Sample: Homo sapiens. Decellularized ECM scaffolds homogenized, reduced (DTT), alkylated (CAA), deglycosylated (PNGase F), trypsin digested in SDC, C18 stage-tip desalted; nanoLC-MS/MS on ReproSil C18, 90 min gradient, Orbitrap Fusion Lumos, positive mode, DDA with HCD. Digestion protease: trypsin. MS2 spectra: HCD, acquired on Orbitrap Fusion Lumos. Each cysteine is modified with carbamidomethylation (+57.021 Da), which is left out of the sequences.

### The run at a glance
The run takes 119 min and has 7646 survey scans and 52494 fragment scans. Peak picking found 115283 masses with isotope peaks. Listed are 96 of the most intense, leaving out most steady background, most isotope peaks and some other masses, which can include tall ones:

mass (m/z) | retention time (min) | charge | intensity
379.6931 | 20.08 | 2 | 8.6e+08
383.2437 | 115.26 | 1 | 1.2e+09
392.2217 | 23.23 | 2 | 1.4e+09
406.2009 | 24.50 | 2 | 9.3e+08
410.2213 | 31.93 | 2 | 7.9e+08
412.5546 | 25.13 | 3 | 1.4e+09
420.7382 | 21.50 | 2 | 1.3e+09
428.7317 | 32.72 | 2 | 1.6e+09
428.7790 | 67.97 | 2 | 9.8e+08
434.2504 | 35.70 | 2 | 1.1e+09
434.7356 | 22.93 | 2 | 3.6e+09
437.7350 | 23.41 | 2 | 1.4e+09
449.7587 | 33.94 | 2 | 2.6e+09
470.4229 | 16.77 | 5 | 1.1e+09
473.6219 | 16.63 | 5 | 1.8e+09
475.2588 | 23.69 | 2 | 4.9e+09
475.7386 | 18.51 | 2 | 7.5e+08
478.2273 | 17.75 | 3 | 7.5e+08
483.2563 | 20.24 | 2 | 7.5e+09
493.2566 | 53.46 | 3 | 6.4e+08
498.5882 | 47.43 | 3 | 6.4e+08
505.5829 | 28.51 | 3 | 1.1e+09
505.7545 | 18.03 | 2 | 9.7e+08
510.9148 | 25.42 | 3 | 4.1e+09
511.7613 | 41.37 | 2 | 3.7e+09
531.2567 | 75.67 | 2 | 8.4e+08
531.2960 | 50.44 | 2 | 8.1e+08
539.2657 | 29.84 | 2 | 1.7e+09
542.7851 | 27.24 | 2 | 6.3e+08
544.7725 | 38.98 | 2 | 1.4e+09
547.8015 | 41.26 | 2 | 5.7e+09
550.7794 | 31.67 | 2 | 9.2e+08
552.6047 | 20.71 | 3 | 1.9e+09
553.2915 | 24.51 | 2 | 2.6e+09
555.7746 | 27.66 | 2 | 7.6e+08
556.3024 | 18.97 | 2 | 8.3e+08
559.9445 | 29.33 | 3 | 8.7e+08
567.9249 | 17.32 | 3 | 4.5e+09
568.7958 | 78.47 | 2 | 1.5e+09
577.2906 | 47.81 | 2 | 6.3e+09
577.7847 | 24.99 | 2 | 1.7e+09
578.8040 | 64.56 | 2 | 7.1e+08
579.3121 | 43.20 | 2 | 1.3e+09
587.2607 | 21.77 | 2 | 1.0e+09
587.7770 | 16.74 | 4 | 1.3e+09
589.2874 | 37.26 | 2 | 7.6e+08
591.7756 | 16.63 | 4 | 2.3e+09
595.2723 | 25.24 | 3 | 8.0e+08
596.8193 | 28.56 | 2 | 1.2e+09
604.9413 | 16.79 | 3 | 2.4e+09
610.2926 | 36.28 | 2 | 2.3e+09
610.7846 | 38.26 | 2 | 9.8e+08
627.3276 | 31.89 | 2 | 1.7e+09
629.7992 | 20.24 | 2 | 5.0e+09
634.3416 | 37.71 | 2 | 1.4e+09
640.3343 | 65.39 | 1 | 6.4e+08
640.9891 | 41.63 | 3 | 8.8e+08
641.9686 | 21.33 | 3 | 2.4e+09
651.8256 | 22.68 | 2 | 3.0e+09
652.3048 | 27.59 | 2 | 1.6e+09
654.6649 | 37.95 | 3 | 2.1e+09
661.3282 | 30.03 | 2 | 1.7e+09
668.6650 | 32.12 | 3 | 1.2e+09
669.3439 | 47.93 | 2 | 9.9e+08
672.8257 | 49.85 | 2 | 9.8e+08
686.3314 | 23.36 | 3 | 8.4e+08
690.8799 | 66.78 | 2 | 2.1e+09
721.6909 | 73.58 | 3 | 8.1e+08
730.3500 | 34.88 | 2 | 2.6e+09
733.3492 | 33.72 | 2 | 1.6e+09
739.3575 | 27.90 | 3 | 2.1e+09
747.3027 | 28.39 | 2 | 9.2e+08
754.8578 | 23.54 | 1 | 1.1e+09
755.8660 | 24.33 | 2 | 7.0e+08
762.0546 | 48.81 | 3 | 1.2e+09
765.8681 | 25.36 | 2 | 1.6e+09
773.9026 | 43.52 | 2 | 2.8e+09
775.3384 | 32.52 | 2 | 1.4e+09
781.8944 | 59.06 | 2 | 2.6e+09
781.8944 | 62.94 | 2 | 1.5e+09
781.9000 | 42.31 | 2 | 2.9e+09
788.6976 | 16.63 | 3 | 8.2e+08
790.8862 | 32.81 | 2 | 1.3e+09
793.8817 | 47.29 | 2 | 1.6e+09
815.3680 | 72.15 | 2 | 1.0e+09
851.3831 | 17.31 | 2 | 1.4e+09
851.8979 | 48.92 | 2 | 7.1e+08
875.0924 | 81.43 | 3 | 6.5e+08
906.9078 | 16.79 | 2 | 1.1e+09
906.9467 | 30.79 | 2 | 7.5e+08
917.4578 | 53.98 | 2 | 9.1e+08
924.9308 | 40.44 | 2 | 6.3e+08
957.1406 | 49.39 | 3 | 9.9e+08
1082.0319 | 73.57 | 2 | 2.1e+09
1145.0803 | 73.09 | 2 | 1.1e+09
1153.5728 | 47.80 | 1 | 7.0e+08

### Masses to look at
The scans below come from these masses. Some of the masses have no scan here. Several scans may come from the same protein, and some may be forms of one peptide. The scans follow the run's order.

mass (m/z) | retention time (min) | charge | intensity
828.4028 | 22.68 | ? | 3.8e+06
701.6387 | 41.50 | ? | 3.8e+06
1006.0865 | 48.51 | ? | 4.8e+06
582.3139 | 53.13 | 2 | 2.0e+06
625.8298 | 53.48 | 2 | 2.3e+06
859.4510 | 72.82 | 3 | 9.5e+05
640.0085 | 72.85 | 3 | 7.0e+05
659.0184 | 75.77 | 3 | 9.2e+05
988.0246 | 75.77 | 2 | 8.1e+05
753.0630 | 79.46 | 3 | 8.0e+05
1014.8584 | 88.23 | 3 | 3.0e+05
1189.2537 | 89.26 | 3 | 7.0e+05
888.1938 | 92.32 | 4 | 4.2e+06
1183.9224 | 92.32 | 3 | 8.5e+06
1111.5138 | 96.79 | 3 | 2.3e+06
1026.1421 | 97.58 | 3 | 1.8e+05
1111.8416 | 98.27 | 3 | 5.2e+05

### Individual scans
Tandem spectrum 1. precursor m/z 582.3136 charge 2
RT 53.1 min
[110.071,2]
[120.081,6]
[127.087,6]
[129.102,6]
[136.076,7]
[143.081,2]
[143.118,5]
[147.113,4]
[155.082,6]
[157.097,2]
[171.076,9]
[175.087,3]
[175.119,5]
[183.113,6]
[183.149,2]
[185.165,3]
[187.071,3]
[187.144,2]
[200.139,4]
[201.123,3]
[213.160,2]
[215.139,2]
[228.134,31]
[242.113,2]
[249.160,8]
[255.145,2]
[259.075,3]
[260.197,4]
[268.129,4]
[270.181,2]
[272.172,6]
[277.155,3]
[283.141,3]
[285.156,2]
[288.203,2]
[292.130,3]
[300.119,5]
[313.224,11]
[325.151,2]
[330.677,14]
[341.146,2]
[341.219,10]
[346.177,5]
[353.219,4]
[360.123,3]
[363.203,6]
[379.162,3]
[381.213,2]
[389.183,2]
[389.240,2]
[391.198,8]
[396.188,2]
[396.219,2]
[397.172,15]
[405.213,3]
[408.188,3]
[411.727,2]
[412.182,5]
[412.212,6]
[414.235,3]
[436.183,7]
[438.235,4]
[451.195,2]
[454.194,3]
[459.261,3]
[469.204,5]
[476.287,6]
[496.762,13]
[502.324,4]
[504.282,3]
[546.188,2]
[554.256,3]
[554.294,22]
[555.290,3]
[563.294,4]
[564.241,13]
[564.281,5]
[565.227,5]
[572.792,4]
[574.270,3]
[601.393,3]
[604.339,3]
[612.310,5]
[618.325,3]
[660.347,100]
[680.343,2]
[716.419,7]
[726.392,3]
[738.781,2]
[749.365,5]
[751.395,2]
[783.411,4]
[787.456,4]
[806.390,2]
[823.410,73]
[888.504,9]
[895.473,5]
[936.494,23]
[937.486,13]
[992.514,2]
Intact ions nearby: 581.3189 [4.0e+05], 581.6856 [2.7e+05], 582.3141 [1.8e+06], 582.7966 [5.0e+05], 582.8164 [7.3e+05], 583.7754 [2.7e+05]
Possible identities:
1. AGVIYPYQPR (prob. 0.99)
Peak labels: int(GV-CO) at 129.10 | immonium Y at 136.08 | int(GV) at 157.10 | y1 at 175.12 | int(VI-CO) at 185.17 | a3 at 200.14 | int(VI) at 213.16 | b3 at 228.13 | int(IY-CO) at 249.16 | y2-NH3 at 255.15 | int(GVI) at 270.18 | y2 at 272.17 | int(IY) at 277.16 | int(YQ) at 292.13 | a4 at 313.22 | y5++ at 330.68 | b4 at 341.22 | int(PYQ) at 389.18 | y6++ at 412.21 | a5 at 476.29 | b5 at 504.28 | y4 at 563.29 | y5 at 660.35 | y6-NH3 at 806.39 | y6 at 823.41 | y7 at 936.49

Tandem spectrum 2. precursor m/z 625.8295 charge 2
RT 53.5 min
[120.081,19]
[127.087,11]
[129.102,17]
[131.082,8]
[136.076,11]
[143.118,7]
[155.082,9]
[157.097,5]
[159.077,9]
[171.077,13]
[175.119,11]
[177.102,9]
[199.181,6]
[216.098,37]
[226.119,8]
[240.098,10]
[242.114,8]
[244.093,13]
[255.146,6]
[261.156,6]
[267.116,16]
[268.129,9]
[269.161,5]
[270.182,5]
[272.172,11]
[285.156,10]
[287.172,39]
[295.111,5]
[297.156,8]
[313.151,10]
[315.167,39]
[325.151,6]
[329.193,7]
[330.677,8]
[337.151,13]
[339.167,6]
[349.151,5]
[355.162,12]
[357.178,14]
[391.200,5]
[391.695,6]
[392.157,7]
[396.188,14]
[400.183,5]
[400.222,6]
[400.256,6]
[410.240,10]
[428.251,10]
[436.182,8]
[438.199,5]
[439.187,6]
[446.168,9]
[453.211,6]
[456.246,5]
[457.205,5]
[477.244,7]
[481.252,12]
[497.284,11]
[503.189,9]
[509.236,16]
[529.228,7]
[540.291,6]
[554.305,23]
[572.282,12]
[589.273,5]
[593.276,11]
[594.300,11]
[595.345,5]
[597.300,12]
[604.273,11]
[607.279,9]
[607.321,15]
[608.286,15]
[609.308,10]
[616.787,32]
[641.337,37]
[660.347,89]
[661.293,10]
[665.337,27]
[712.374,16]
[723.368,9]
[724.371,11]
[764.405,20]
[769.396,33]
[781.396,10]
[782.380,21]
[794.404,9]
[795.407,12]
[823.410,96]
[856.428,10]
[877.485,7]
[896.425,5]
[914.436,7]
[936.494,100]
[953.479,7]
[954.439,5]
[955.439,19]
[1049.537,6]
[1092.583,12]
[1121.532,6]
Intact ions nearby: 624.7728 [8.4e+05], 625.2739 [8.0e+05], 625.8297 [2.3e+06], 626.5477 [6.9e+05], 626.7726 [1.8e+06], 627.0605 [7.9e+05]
Against scan 1, the neutral mass is about 87.03 Da heavier. The peaks in common include scan 1's y1, y2, y5, y5++, y6 and y7. Shifted by that mass: scan 1's b3 to 315.17 (b4 here), b4 to 428.25 (b5 here).
Possible identities:
1. SAGVIYPYQPR (prob. 0.99)
Peak labels: a2 at 131.08 | immonium Y at 136.08 | b2 at 159.08 | y1 at 175.12 | b3 at 216.10 | y2-NH3 at 255.15 | int(GVI) at 270.18 | y2 at 272.17 | a4 at 287.17 | b4-H2O at 297.16 | b4 at 315.17 | y5++ at 330.68 | a5 at 400.26 | b5-H2O at 410.24 | b5 at 428.25 | y5 at 660.35 | y6 at 823.41 | y7 at 936.49 | y9 at 1092.58

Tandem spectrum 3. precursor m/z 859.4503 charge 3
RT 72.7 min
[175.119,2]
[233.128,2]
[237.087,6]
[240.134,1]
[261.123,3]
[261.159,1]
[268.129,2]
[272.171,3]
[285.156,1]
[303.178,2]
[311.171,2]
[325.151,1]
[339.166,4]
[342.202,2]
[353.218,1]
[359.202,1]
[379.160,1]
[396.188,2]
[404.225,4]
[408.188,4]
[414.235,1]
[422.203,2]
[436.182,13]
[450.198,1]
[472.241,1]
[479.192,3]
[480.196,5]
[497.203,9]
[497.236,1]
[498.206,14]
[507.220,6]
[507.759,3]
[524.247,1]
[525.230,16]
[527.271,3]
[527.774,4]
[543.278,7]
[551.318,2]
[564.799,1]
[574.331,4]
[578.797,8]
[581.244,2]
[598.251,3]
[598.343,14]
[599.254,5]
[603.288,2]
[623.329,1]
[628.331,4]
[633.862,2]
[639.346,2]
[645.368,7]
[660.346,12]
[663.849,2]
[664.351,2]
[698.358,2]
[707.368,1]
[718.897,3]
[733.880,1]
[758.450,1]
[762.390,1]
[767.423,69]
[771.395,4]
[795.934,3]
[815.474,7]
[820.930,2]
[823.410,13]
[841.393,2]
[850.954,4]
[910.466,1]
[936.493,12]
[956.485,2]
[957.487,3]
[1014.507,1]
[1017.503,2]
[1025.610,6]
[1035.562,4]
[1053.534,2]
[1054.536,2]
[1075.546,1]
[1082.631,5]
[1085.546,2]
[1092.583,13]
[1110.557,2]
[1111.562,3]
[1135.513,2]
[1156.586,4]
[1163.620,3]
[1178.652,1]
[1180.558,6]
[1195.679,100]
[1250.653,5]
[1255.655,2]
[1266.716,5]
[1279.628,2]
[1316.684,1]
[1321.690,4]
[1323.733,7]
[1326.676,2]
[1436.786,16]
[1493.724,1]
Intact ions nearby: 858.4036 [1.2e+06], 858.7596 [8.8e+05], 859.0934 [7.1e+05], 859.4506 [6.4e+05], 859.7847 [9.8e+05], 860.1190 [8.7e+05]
Relative to scan 2, the neutral mass is about 1325.68 Da heavier. Shared peaks include that scan's y1, y2, y5, y6, y7 and y9.
Possible identities:
1. YRPAGGGVGAGAAAVASAGVIYPYQPR (prob. 0.99)
Peak labels: y1 at 175.12 | y2 at 272.17 | int(GVGA) at 285.16 | b11++ at 472.24 | b12++ at 507.76 | b5-H2O at 527.27 | b13++ at 543.28 | b14++ at 578.80 | b15++ at 628.33 | y5 at 660.35 | b16++ at 663.85 | b16++ M+1 at 664.35 | b17-H2O++ at 698.36 | b17++ at 707.37 | b18-H2O++ at 733.88 | b19-H2O++ at 762.39 | b19++ at 771.40 | b20++ at 820.93 | y6 at 823.41 | y7 at 936.49 | b12 at 1014.51 | y8 at 1035.56 | b13 at 1085.55 | y9 at 1092.58 | b14 at 1156.59 | y10 at 1163.62 | y11 at 1250.65 | b15 at 1255.66 | y12 at 1321.69

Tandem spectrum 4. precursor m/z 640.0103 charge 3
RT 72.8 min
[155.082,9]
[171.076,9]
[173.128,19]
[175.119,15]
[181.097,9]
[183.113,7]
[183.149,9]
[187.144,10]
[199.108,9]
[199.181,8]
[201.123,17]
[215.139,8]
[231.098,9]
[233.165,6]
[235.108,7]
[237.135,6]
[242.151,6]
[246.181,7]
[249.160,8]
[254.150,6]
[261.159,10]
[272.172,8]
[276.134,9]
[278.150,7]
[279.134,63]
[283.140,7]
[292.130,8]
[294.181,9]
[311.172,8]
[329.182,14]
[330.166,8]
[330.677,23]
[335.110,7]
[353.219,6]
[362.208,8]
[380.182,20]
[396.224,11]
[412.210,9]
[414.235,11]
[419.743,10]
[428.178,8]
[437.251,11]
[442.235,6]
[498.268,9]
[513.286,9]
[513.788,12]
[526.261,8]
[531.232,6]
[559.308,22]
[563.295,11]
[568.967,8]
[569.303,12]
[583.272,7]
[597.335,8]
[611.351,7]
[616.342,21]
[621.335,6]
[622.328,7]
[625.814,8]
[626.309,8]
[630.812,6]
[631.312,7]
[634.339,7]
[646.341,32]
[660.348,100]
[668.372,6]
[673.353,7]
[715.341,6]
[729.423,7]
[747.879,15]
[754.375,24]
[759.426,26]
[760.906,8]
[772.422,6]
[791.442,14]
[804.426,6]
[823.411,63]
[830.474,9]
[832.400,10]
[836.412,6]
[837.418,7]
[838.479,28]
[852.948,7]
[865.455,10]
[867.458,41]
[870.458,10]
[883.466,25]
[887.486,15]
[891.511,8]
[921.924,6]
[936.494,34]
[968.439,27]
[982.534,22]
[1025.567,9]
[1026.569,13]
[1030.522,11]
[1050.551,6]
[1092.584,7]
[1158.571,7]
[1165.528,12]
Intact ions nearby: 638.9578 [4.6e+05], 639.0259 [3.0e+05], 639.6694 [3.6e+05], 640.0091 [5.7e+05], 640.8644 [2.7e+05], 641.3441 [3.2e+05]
Relative to scan 3, this peptide measures about 658.32 Da lighter. The peaks in common include that scan's y1, y2, y5, y6, y7 and y9. Shifted by that mass: that scan's b14 to 498.27 (b7 here), b15 to 597.34 (b8 here).
Possible identities:
1. VGAGAAAVASAGVIYPYQPR (prob. 0.99)
Peak labels: y1 at 175.12 | int(AAV) at 242.15 | y2 at 272.17 | int(AVAS) at 329.18 | y5++ at 330.68 | y6++ at 412.21 | b7 at 498.27 | y4 at 563.30 | b8 at 597.34 | parent-NH3+++ at 634.34 | y5 at 660.35 | b9 at 668.37 | y6 at 823.41 | b12-H2O at 865.46 | b12 at 883.47 | y7 at 936.49 | b13 at 982.53 | y9 at 1092.58

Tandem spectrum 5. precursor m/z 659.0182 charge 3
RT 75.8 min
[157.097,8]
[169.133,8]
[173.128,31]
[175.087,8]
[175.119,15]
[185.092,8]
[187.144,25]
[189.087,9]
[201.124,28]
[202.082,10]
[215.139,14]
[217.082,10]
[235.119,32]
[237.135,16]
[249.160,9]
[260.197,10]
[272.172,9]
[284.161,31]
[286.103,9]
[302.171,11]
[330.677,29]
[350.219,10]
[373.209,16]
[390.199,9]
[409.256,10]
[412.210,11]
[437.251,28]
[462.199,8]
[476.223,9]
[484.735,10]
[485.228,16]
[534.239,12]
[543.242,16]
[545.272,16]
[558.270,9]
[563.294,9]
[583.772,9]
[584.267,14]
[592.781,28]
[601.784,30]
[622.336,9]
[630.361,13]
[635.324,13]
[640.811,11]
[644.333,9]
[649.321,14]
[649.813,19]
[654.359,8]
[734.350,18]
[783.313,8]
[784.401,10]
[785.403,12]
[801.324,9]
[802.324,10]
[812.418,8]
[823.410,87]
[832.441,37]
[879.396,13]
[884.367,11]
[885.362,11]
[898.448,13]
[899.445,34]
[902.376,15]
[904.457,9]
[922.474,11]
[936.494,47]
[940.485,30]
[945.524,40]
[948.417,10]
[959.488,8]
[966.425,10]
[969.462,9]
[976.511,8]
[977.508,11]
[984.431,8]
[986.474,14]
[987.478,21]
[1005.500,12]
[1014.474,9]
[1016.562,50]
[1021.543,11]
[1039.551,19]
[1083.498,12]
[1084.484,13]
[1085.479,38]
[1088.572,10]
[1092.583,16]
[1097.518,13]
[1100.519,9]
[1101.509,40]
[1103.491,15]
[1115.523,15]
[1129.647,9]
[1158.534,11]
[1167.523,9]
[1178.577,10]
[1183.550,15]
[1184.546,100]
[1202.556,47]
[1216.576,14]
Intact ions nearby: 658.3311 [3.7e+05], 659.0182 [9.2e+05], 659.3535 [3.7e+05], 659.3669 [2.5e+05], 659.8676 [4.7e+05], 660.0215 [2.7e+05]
Relative to scan 4, this peptide measures about 57.02 Da heavier. The peaks in common include that scan's y1, y2, y4, y5++, y6, y6++, y7 and y9. Moved by the same mass: scan 4's b8 to 654.36 (b9 here), b12 to 940.49 (b13 here), b13 to 1039.55 (b14 here).
Possible identities:
1. GVGAGAAAVASAGVIYPYQPR (prob. 0.99)
Peak labels: b2 at 157.10 | y1 at 175.12 | y2 at 272.17 | y5++ at 330.68 | y6++ at 412.21 | y4 at 563.29 | b9 at 654.36 | y6 at 823.41 | b13-H2O at 922.47 | y7 at 936.49 | b13 at 940.49 | b14-H2O at 1021.54 | b14 at 1039.55 | y9 at 1092.58

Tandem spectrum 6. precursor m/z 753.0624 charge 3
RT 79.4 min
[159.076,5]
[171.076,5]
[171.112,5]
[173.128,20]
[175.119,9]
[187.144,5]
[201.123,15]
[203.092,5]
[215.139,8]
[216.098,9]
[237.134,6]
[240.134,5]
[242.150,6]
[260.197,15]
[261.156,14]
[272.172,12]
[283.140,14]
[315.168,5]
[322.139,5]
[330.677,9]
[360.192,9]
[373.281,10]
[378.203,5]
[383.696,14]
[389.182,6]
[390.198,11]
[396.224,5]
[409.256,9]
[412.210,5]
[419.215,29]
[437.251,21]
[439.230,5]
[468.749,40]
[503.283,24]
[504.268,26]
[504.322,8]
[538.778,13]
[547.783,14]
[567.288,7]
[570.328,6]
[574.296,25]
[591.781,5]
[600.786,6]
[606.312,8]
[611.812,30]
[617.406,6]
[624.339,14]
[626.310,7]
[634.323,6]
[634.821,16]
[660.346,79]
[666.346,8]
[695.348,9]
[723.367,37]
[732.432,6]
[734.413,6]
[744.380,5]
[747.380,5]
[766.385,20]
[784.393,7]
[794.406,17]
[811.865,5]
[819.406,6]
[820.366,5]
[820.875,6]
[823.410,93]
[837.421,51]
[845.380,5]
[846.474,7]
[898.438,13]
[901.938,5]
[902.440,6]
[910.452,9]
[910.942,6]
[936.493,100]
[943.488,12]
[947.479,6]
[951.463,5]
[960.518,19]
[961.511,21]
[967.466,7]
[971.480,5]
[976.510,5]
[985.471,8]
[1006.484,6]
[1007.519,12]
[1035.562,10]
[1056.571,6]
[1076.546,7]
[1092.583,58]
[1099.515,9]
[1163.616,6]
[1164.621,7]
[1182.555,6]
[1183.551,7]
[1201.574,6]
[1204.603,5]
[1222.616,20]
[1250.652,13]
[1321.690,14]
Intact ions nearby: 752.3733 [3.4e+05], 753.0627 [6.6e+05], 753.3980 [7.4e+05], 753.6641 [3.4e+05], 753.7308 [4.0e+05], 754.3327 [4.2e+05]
Compared with scan 5, this peptide measures about 282.13 Da heavier. Recurring here: scan 5's y1, y2, y5++, y6, y6++ and y9. Moved by the same mass: scan 5's b2 to 439.23 (b6 here), b9 to 936.49 (b13 here), b13 to 1222.62 (b17 here), b14 to 1321.69 (b18 here).
Possible identities:
1. PAGGGVGAGAAAVASAGVIYPYQPR (prob. 0.99)
Peak labels: int(AS) at 159.08 | int(AV) at 171.11 | y1 at 175.12 | int(SAG) at 216.10 | int(AAV) at 242.15 | y2 at 272.17 | b4 at 283.14 | int(SAGV) at 315.17 | y5++ at 330.68 | int(PYQ) at 389.18 | y6++ at 412.21 | b6 at 439.23 | y7++ at 468.75 | b8 at 567.29 | y5 at 660.35 | b10 at 695.35 | parent-NH3+++ at 747.38 | b11 at 766.39 | b12-H2O at 819.41 | y6 at 823.41 | b12 at 837.42 | b13 at 936.49 | b14 at 1007.52 | y8 at 1035.56 | b15-H2O at 1076.55 | y9 at 1092.58 | y10 at 1163.62 | y10 M+1 at 1164.62 | b17-H2O at 1204.60 | b17 at 1222.62 | y11 at 1250.65 | b18 at 1321.69

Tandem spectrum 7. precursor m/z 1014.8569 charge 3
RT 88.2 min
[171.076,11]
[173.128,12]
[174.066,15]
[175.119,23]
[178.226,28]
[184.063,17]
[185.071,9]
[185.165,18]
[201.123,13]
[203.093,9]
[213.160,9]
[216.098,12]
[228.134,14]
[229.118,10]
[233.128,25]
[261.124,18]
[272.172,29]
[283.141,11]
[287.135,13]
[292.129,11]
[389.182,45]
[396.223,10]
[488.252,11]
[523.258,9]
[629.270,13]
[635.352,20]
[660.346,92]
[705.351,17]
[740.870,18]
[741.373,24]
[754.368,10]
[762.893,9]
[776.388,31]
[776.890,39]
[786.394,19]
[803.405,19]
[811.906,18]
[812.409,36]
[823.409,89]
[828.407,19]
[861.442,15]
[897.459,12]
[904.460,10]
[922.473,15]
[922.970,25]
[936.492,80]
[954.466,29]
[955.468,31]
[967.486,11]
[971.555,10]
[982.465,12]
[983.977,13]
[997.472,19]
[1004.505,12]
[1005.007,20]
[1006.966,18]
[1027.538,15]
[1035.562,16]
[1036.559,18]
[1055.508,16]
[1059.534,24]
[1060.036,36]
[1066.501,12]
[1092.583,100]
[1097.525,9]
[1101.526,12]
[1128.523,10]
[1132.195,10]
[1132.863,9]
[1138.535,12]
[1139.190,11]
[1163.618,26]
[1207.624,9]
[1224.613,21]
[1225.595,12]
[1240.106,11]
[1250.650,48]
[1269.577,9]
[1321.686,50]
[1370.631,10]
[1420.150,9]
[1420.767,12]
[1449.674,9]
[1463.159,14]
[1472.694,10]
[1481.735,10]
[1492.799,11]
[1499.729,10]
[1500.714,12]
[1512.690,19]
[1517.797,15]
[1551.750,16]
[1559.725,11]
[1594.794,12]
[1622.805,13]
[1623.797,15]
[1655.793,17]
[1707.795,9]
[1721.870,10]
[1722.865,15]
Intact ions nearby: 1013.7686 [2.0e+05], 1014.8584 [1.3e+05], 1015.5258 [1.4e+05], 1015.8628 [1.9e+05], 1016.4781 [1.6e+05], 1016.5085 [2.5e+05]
Compared with scan 3, the neutral mass is about 466.22 Da heavier. The peaks in common include that scan's y5, y6, y7, y8, y9, y10, y11 and y12. Moved by the same mass, divided by the ion's charge: that scan's b11++ to 705.35 (b15++ here), b12++ to 740.87 (b16++ here), b13++ to 776.39 (b17++ here), b14 to 1622.81 (b18 here), b14++ to 811.91 (b18++ here).
Possible identities:
1. GFVYYRPAGGGVGAGAAAVASAGVIYPYQPR (prob. 0.99)
Peak labels: y1 at 175.12 | int(VI-CO) at 185.17 | int(VI) at 213.16 | int(SAG) at 216.10 | int(VGA) at 228.13 | int(YP-CO) at 233.13 | int(YP) at 261.12 | y2 at 272.17 | int(PAGG) at 283.14 | int(ASAG) at 287.14 | int(YQ) at 292.13 | int(PYQ) at 389.18 | y5 at 660.35 | b15++ at 705.35 | b16++ at 740.87 | b16++ M+1 at 741.37 | b17++ at 776.39 | b17++ M+1 at 776.89 | b6 at 786.39 | b18++ at 811.91 | y6 at 823.41 | b19++ at 861.44 | y7 at 936.49 | b22-NH3++ at 967.49 | b23++ at 1004.51 | b23++ M+1 at 1005.01 | y8 at 1035.56 | y8 M+1 at 1036.56 | y9 at 1092.58 | y10 at 1163.62 | b12 at 1224.61 | y11 at 1250.65 | y12 at 1321.69 | y13 at 1420.77 | b18 at 1622.81 | b18 M+1 at 1623.80 | b19 at 1721.87 | b19 M+1 at 1722.87

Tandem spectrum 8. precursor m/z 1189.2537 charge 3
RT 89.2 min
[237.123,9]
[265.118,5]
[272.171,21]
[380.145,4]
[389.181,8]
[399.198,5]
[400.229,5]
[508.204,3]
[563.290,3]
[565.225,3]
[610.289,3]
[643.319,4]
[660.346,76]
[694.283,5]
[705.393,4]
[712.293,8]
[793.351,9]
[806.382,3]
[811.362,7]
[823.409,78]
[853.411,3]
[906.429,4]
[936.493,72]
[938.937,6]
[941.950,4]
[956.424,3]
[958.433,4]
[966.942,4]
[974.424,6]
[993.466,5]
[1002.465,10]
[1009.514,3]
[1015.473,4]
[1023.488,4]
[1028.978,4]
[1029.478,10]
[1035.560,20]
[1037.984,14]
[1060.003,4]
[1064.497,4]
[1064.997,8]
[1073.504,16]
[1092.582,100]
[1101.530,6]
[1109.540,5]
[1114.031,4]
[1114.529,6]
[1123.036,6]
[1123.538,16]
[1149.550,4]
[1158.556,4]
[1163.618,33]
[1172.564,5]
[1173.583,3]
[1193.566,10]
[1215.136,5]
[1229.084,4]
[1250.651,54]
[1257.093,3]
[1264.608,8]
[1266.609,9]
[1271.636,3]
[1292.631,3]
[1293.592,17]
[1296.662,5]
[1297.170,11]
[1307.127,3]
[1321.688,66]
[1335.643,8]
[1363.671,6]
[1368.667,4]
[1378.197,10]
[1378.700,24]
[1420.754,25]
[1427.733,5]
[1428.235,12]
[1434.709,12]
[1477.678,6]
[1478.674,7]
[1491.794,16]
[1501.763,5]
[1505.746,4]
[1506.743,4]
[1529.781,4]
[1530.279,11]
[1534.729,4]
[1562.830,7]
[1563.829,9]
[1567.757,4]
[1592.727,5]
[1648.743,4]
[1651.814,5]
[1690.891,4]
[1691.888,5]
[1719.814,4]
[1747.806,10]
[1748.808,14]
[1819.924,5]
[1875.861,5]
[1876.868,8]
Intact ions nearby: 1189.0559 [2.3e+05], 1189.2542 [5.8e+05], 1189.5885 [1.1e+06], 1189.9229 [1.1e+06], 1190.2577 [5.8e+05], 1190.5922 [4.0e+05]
Against scan 7, this peptide measures about 523.19 Da heavier. Shared peaks include scan 7's y6, y7, y8, y9, y10, y11, y12 and y13. Moved by the same mass, divided by the ion's charge: that scan's b12 to 1747.81 (b16 here), b15++ to 966.94 (b19++ here), b16++ to 1002.47 (b20++ here), b17++ to 1037.98 (b21++ here), b18++ to 1073.50 (b22++ here).
Possible identities:
1. TYDQGFVYYRP[Oxidation]AGGGVGAGAAAVASAGVIYPYQPR (prob. 0.75)
Peak labels: a2 at 237.12 | b2 at 265.12 | y2 at 272.17 | b3 at 380.15 | int(PYQ) at 389.18 | y3 at 400.23 | b4 at 508.20 | y4 at 563.29 | b5 at 565.23 | y5-NH3 at 643.32 | y5 at 660.35 | b6-H2O at 694.28 | b6 at 712.29 | b7-H2O at 793.35 | y6-NH3 at 806.38 | b7 at 811.36 | y6 at 823.41 | y7 at 936.49 | b19-NH3++ at 958.43 | b19++ at 966.94 | b8 at 974.42 | b20-H2O++ at 993.47 | b20++ at 1002.47 | b21-H2O++ at 1028.98 | b21-NH3++ at 1029.48 | y8 at 1035.56 | b21++ at 1037.98 | b22-H2O++ at 1064.50 | b22-NH3++ at 1065.00 | b22++ at 1073.50 | y9 at 1092.58 | b23-H2O++ at 1114.03 | b23-NH3++ at 1114.53 | b23++ at 1123.04 | b24-H2O++ at 1149.55 | b24++ at 1158.56 | y10 at 1163.62 | b25-NH3++ at 1193.57 | y26++ at 1215.14 | b26-NH3++ at 1229.08 | y11 at 1250.65 | b27-H2O++ at 1257.09 | b10 at 1293.59 | y27++ at 1296.66 | y27++ M+1 at 1297.17 | b28-NH3++ at 1307.13 | y12 at 1321.69 | b29-NH3++ at 1363.67 | y28++ at 1378.20 | y28++ M+1 at 1378.70 | y13 at 1420.75 | y29++ at 1427.73 | y29++ M+1 at 1428.24 | b12 at 1477.68 | b12 M+1 at 1478.67 | y14 at 1491.79 | y31++ at 1529.78 | y31++ M+1 at 1530.28 | y15 at 1562.83 | y15 M+1 at 1563.83 | b15 at 1648.74 | y17 at 1690.89 | y17 M+1 at 1691.89 | a16 at 1719.81 | b16 at 1747.81 | b16 M+1 at 1748.81 | b18 at 1875.86 | b18 M+1 at 1876.87

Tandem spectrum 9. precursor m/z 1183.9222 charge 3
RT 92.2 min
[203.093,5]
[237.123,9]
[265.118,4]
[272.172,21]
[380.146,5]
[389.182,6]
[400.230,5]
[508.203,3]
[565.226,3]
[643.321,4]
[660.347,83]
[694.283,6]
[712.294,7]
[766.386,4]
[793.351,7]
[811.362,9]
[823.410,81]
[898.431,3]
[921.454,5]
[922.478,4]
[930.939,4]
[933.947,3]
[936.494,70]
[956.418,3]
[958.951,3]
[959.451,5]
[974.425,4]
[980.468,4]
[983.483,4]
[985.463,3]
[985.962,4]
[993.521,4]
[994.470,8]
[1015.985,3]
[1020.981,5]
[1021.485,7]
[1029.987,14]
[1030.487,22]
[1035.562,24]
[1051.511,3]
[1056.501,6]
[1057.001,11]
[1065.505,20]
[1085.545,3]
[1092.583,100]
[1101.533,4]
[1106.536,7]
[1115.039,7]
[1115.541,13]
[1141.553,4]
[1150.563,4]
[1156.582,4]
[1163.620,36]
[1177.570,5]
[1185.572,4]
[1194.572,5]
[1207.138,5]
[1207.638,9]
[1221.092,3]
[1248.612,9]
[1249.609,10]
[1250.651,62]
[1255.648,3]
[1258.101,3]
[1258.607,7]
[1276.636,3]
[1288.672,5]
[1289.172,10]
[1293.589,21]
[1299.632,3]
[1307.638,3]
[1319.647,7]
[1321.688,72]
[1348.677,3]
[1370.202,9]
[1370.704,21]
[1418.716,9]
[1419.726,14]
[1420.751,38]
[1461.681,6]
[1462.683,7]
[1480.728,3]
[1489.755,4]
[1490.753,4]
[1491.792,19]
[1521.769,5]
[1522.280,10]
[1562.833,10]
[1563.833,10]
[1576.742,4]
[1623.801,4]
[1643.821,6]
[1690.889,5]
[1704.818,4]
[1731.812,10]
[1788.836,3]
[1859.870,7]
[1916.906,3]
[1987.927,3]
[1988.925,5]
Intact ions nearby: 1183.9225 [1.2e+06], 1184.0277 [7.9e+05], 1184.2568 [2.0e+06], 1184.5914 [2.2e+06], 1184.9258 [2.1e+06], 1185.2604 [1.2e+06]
Compared with scan 7, this peptide measures about 507.20 Da heavier. The peaks in common include scan 7's y6, y7, y8, y9, y10, y11, y12 and y13. Shifted by that mass, divided by the ion's charge: that scan's b6 to 1293.59 (b10 here), b12 to 1731.81 (b16 here), b15++ to 958.95 (b19++ here), b16++ to 994.47 (b20++ here), b17++ to 1029.99 (b21++ here).
Possible identities:
1. TYDQGFVYYRPAGGGVGAGAAAVASAGVIYPYQPR (prob. 0.99)
Peak labels: a2 at 237.12 | b2 at 265.12 | y2 at 272.17 | b3 at 380.15 | int(PYQ) at 389.18 | y3 at 400.23 | b4 at 508.20 | b5 at 565.23 | y5-NH3 at 643.32 | y5 at 660.35 | b6-H2O at 694.28 | b6 at 712.29 | b7-H2O at 793.35 | b7 at 811.36 | y6 at 823.41 | y7 at 936.49 | b8-H2O at 956.42 | b19++ at 958.95 | b19++ M+1 at 959.45 | b8 at 974.43 | b20-H2O++ at 985.46 | b20-NH3++ at 985.96 | b20++ at 994.47 | b21-H2O++ at 1020.98 | b21-H2O++ M+1 at 1021.49 | b21++ at 1029.99 | b21++ M+1 at 1030.49 | y8 at 1035.56 | b22-H2O++ at 1056.50 | b22-NH3++ at 1057.00 | b22++ at 1065.51 | y9 at 1092.58 | b23-NH3++ at 1106.54 | b23++ at 1115.04 | b23++ M+1 at 1115.54 | b24-H2O++ at 1141.55 | b24++ at 1150.56 | y10 at 1163.62 | y26++ at 1207.14 | y26++ M+1 at 1207.64 | y11 at 1250.65 | b27++ at 1258.10 | b27++ M+1 at 1258.61 | y27++ at 1288.67 | y27++ M+1 at 1289.17 | b10 at 1293.59 | b28++ at 1307.64 | y12 at 1321.69 | y28++ at 1370.20 | y28++ M+1 at 1370.70 | y29++ at 1419.73 | y13 at 1420.75 | b12 at 1461.68 | b12 M+1 at 1462.68 | y14 at 1491.79 | y31++ at 1521.77 | y31++ M+1 at 1522.28 | y15 at 1562.83 | y15 M+1 at 1563.83 | y17 at 1690.89 | b16 at 1731.81 | b17 at 1788.84 | b18 at 1859.87 | b19 at 1916.91 | b20 at 1987.93 | b20 M+1 at 1988.93

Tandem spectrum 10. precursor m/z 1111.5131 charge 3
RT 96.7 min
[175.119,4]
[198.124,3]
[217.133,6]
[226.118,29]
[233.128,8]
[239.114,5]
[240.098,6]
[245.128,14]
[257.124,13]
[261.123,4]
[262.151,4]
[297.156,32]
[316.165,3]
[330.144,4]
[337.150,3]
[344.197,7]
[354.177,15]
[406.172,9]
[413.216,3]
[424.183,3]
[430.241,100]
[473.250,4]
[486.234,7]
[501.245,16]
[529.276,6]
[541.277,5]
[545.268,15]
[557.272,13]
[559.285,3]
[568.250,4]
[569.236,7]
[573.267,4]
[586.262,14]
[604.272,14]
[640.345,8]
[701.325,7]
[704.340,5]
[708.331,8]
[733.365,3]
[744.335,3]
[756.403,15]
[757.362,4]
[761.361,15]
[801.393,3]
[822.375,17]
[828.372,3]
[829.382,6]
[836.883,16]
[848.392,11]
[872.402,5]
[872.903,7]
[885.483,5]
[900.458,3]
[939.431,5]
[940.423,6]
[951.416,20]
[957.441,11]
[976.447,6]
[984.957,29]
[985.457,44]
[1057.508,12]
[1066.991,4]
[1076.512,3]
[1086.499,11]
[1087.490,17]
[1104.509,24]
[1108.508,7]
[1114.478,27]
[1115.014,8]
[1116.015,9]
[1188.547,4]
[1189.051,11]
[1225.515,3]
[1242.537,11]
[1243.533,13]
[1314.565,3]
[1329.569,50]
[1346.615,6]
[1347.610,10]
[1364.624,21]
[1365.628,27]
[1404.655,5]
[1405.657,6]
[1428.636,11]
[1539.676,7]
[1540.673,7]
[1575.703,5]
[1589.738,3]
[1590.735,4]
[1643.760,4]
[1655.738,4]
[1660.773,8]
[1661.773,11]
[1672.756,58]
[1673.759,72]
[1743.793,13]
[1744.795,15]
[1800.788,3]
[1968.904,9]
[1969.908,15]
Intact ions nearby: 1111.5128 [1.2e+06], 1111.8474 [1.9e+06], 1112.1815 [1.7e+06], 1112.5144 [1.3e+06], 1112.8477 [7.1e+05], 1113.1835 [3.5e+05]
Possible identities:
1. QQPSYPQQFPYPQAPFVSQYENYDPASR (prob. 0.99)
Peak labels: y1 at 175.12 | int(QP-CO) at 198.12 | int(FP-CO) at 217.13 | int(QP) at 226.12 | int(YP-CO) at 233.13 | b2-H2O at 239.11 | b2-NH3 at 240.10 | int(FP) at 245.13 | b2 at 257.12 | int(YP) at 261.12 | y2 at 262.15 | int(PQA) at 297.16 | int(APF) at 316.17 | b3-NH3 at 337.15 | int(PFV) at 344.20 | b3 at 354.18 | y4-NH3 at 413.22 | b4-NH3 at 424.18 | y4 at 430.24 | int(PYPQ) at 486.23 | int(PQQF) at 501.25 | int(PQAPF) at 541.28 | y5 at 545.27 | int(PYPQA) at 557.27 | int(PFVSQ) at 559.29 | int(PSYPQ) at 573.27 | b5-H2O at 586.26 | b5 at 604.27 | int(PQAPFV) at 640.35 | b6 at 701.33 | y6 at 708.33 | int(PQQFPY) at 761.36 | a7 at 801.39 | y7 at 822.38 | y14-NH3++ at 828.37 | b7 at 829.38 | y14++ at 836.88 | y15++ at 872.40 | y15++ M+1 at 872.90 | b8-H2O at 939.43 | b8-NH3 at 940.42 | y8 at 951.42 | b8 at 957.44 | y17-NH3++ at 976.45 | y17++ at 984.96 | y17++ M+1 at 985.46 | a9 at 1076.51 | b9-H2O at 1086.50 | b9-NH3 at 1087.49 | b9 at 1104.51 | y9 at 1114.48 | y19++ at 1115.01 | y20++ at 1188.55 | y20++ M+1 at 1189.05 | y10-NH3 at 1225.52 | y10 at 1242.54 | y10 M+1 at 1243.53 | y11 at 1329.57 | b11-H2O at 1346.62 | b11-NH3 at 1347.61 | b11 at 1364.62 | b11 M+1 at 1365.63 | y12 at 1428.64 | y13 at 1575.70 | b13 at 1589.74 | b13 M+1 at 1590.74 | b14-NH3 at 1643.76 | y14-NH3 at 1655.74 | b14 at 1660.77 | b14 M+1 at 1661.77 | y14 at 1672.76 | y14 M+1 at 1673.76 | y15 at 1743.79 | y15 M+1 at 1744.80 | y17 at 1968.90 | y17 M+1 at 1969.91

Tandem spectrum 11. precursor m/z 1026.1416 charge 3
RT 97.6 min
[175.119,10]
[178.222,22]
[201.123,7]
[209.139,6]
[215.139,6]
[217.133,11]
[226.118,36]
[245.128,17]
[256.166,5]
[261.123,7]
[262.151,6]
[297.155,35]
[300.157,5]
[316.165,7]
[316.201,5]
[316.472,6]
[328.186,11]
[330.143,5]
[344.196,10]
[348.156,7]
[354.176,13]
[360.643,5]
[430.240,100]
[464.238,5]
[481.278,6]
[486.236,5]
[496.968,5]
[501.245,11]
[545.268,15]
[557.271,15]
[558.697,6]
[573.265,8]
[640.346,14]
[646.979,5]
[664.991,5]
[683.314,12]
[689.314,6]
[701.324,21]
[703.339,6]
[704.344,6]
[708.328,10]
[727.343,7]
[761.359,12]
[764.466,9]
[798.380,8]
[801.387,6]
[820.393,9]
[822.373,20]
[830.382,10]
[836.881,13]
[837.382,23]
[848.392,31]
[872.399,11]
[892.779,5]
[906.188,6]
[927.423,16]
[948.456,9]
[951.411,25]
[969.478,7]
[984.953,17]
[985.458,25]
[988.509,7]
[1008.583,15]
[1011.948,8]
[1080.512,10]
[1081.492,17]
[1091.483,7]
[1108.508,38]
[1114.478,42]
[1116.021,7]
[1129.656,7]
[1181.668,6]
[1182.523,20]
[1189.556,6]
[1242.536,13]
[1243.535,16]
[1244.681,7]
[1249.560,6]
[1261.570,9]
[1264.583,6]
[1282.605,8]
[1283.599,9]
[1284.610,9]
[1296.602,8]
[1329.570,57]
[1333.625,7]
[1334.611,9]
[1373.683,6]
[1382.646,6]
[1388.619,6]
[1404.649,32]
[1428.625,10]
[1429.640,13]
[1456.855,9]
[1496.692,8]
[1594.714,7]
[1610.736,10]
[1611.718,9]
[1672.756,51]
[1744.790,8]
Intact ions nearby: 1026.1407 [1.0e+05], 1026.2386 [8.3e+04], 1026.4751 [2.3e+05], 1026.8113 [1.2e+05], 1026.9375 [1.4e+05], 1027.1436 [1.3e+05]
Compared with scan 10, the neutral mass is about 256.11 Da lighter. Recurring here: that scan's y9, y10, y11, y12, y14, y14++, y15++ and y17++. Shifted by that mass: scan 10's b5 to 348.16 (b3 here), b7 to 573.27 (b5 here), b8 to 701.32 (b6 here), b9 to 848.39 (b7 here), b11 to 1108.51 (b9 here).
Possible identities:
1. PSYPQQFPYPQAPFVSQYENYDPASR (prob. 0.99)
Peak labels: y1 at 175.12 | int(FP-CO) at 217.13 | int(PQ) at 226.12 | int(FP) at 245.13 | int(YP) at 261.12 | y2 at 262.15 | int(PQA) at 297.16 | y3-NH3 at 316.17 | b3-H2O at 330.14 | int(PFV) at 344.20 | b3 at 348.16 | int(PQQ) at 354.18 | y4 at 430.24 | int(PYPQ) at 486.24 | int(PQQF) at 501.25 | y5 at 545.27 | int(PYPQA) at 557.27 | b5 at 573.27 | int(PQAPFV) at 640.35 | b6-H2O at 683.31 | b6 at 701.32 | y6 at 708.33 | int(PQQFPY) at 761.36 | a7 at 820.39 | y7 at 822.37 | b7-H2O at 830.38 | y14++ at 836.88 | y14++ M+1 at 837.38 | b7 at 848.39 | y15++ at 872.40 | y8 at 951.41 | y17++ at 984.95 | y17++ M+1 at 985.46 | a9 at 1080.51 | b9-NH3 at 1091.48 | b9 at 1108.51 | y9 at 1114.48 | y10 at 1242.54 | y10 M+1 at 1243.54 | y11 at 1329.57 | b11 at 1333.63 | b12 at 1404.65 | y12 at 1428.63 | y12 M+1 at 1429.64 | y14 at 1672.76

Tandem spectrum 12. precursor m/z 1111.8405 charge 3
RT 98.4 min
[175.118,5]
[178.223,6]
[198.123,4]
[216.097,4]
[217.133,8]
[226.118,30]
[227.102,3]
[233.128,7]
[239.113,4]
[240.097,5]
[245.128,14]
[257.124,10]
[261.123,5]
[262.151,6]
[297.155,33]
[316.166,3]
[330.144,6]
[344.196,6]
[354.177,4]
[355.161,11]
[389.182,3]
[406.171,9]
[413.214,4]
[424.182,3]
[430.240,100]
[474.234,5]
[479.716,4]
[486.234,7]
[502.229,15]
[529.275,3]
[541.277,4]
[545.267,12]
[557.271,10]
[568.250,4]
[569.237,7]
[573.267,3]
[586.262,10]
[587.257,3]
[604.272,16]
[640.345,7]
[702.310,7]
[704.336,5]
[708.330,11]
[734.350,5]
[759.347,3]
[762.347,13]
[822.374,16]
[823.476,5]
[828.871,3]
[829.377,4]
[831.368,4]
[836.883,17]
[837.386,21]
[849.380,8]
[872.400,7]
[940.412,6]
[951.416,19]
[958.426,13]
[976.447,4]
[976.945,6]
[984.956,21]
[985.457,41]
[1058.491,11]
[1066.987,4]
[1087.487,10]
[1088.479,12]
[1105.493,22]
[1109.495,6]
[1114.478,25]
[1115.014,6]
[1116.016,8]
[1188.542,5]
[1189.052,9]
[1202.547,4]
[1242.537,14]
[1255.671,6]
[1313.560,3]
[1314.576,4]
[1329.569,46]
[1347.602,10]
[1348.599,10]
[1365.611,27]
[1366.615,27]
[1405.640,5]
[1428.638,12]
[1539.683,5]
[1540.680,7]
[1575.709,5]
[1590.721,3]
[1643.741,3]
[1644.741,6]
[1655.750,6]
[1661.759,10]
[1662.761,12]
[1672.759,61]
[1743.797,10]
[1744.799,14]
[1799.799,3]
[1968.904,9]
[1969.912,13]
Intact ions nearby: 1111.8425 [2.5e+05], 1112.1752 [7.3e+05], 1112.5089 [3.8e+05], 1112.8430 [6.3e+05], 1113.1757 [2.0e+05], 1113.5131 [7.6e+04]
Compared with scan 10, this peptide measures about 0.98 Da heavier. Shared peaks include that scan's y14, y14++, y15, y15++, y17, y17++, y19++ and y20++. Moved by the same mass: scan 10's b8 to 958.43, b9 to 1105.49, b11 to 1365.61, b13 to 1590.72, b14 to 1661.76.
Possible identities:
1. QQPSYPQQ[Deamidated]FPYPQAPFVSQYENYDPASR (prob. 0.80)
2. QQPSYPQ[Deamidated]QFPYPQAPFVSQYENYDPASR (prob. 0.15)
Same sequence; the site is what is uncertain.
Peak labels, assuming the first: y1 at 175.12 | int(QP-CO) at 198.12 | int(SQ) at 216.10 | int(FP-CO) at 217.13 | int(QP) at 226.12 | int(YP-CO) at 233.13 | b2-H2O at 239.11 | b2-NH3 at 240.10 | int(FP) at 245.13 | b2 at 257.12 | int(YP) at 261.12 | y2 at 262.15 | int(PQA) at 297.16 | int(APF) at 316.17 | int(PFV) at 344.20 | b3 at 354.18 | int(PQQ[Deamidated]) at 355.16 | int(YPQ) at 389.18 | y4-NH3 at 413.21 | b4-NH3 at 424.18 | y4 at 430.24 | int(PYPQ) at 486.23 | int(PQQ[Deamidated]F) at 502.23 | int(PQAPF) at 541.28 | y5 at 545.27 | int(PYPQA) at 557.27 | int(PSYPQ) at 573.27 | b5-H2O at 586.26 | b5 at 604.27 | int(PQAPFV) at 640.35 | int(PSYPQQ[Deamidated]) at 702.31 | y6 at 708.33 | int(PQQ[Deamidated]FPY) at 762.35 | y7 at 822.37 | b7 at 829.38 | y14++ at 836.88 | y14++ M+1 at 837.39 | y15++ at 872.40 | b8-H2O at 940.41 | y8 at 951.42 | b8 at 958.43 | y17-NH3++ at 976.45 | y17-NH3++ M+1 at 976.95 | y17++ at 984.96 | y17++ M+1 at 985.46 | b9-H2O at 1087.49 | b9 at 1105.49 | y9 at 1114.48 | y19++ at 1115.01 | y20++ at 1188.54 | y20++ M+1 at 1189.05 | b10 at 1202.55 | y10 at 1242.54 | y11 at 1329.57 | b11-H2O at 1347.60 | b11-H2O M+1 at 1348.60 | b11 at 1365.61 | b11 M+1 at 1366.62 | y12 at 1428.64 | y13 at 1575.71 | b13 at 1590.72 | b14-H2O at 1643.74 | b14-NH3 at 1644.74 | b14 at 1661.76 | b14 M+1 at 1662.76 | y14 at 1672.76 | y15 at 1743.80 | y15 M+1 at 1744.80 | y17 at 1968.90 | y17 M+1 at 1969.91

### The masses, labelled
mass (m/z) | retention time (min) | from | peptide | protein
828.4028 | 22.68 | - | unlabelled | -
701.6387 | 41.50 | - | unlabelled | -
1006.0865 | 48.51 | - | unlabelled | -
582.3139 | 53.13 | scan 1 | AGVIYPYQPR | LOXL1
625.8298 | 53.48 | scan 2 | SAGVIYPYQPR | LOXL1
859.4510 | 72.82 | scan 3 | YRPAGGGVGAGAAAVASAGVIYPYQPR | LOXL1
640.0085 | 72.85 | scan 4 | VGAGAAAVASAGVIYPYQPR | LOXL1
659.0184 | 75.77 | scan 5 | GVGAGAAAVASAGVIYPYQPR | LOXL1
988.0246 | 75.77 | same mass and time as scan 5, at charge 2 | GVGAGAAAVASAGVIYPYQPR | LOXL1
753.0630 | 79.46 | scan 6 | PAGGGVGAGAAAVASAGVIYPYQPR | LOXL1
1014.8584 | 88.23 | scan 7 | GFVYYRPAGGGVGAGAAAVASAGVIYPYQPR | LOXL1
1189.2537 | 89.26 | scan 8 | TYDQGFVYYRP[Oxidation]AGGGVGAGAAAVASAGVIYPYQPR (uncertain) | LOXL1, if the peptide is right
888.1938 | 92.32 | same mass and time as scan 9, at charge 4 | TYDQGFVYYRPAGGGVGAGAAAVASAGVIYPYQPR | LOXL1
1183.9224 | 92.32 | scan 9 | TYDQGFVYYRPAGGGVGAGAAAVASAGVIYPYQPR | LOXL1
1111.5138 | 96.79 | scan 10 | QQPSYPQQFPYPQAPFVSQYENYDPASR | LOXL1
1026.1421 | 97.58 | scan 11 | PSYPQQFPYPQAPFVSQYENYDPASR | LOXL1
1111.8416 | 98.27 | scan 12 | QQPSYPQQ[Deamidated]FPYPQAPFVSQYENYDPASR (site uncertain) | LOXL1

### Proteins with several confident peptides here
- Scans 1, 2, 3, 4, 5, 6, 7, 9, 10, 11 and 12: 10 peptides of Lysyl oxidase homolog 1 (LOXL1, Q08397). These scans cover residues 169-231 of its 574 residues. Scan 8 may belong here too.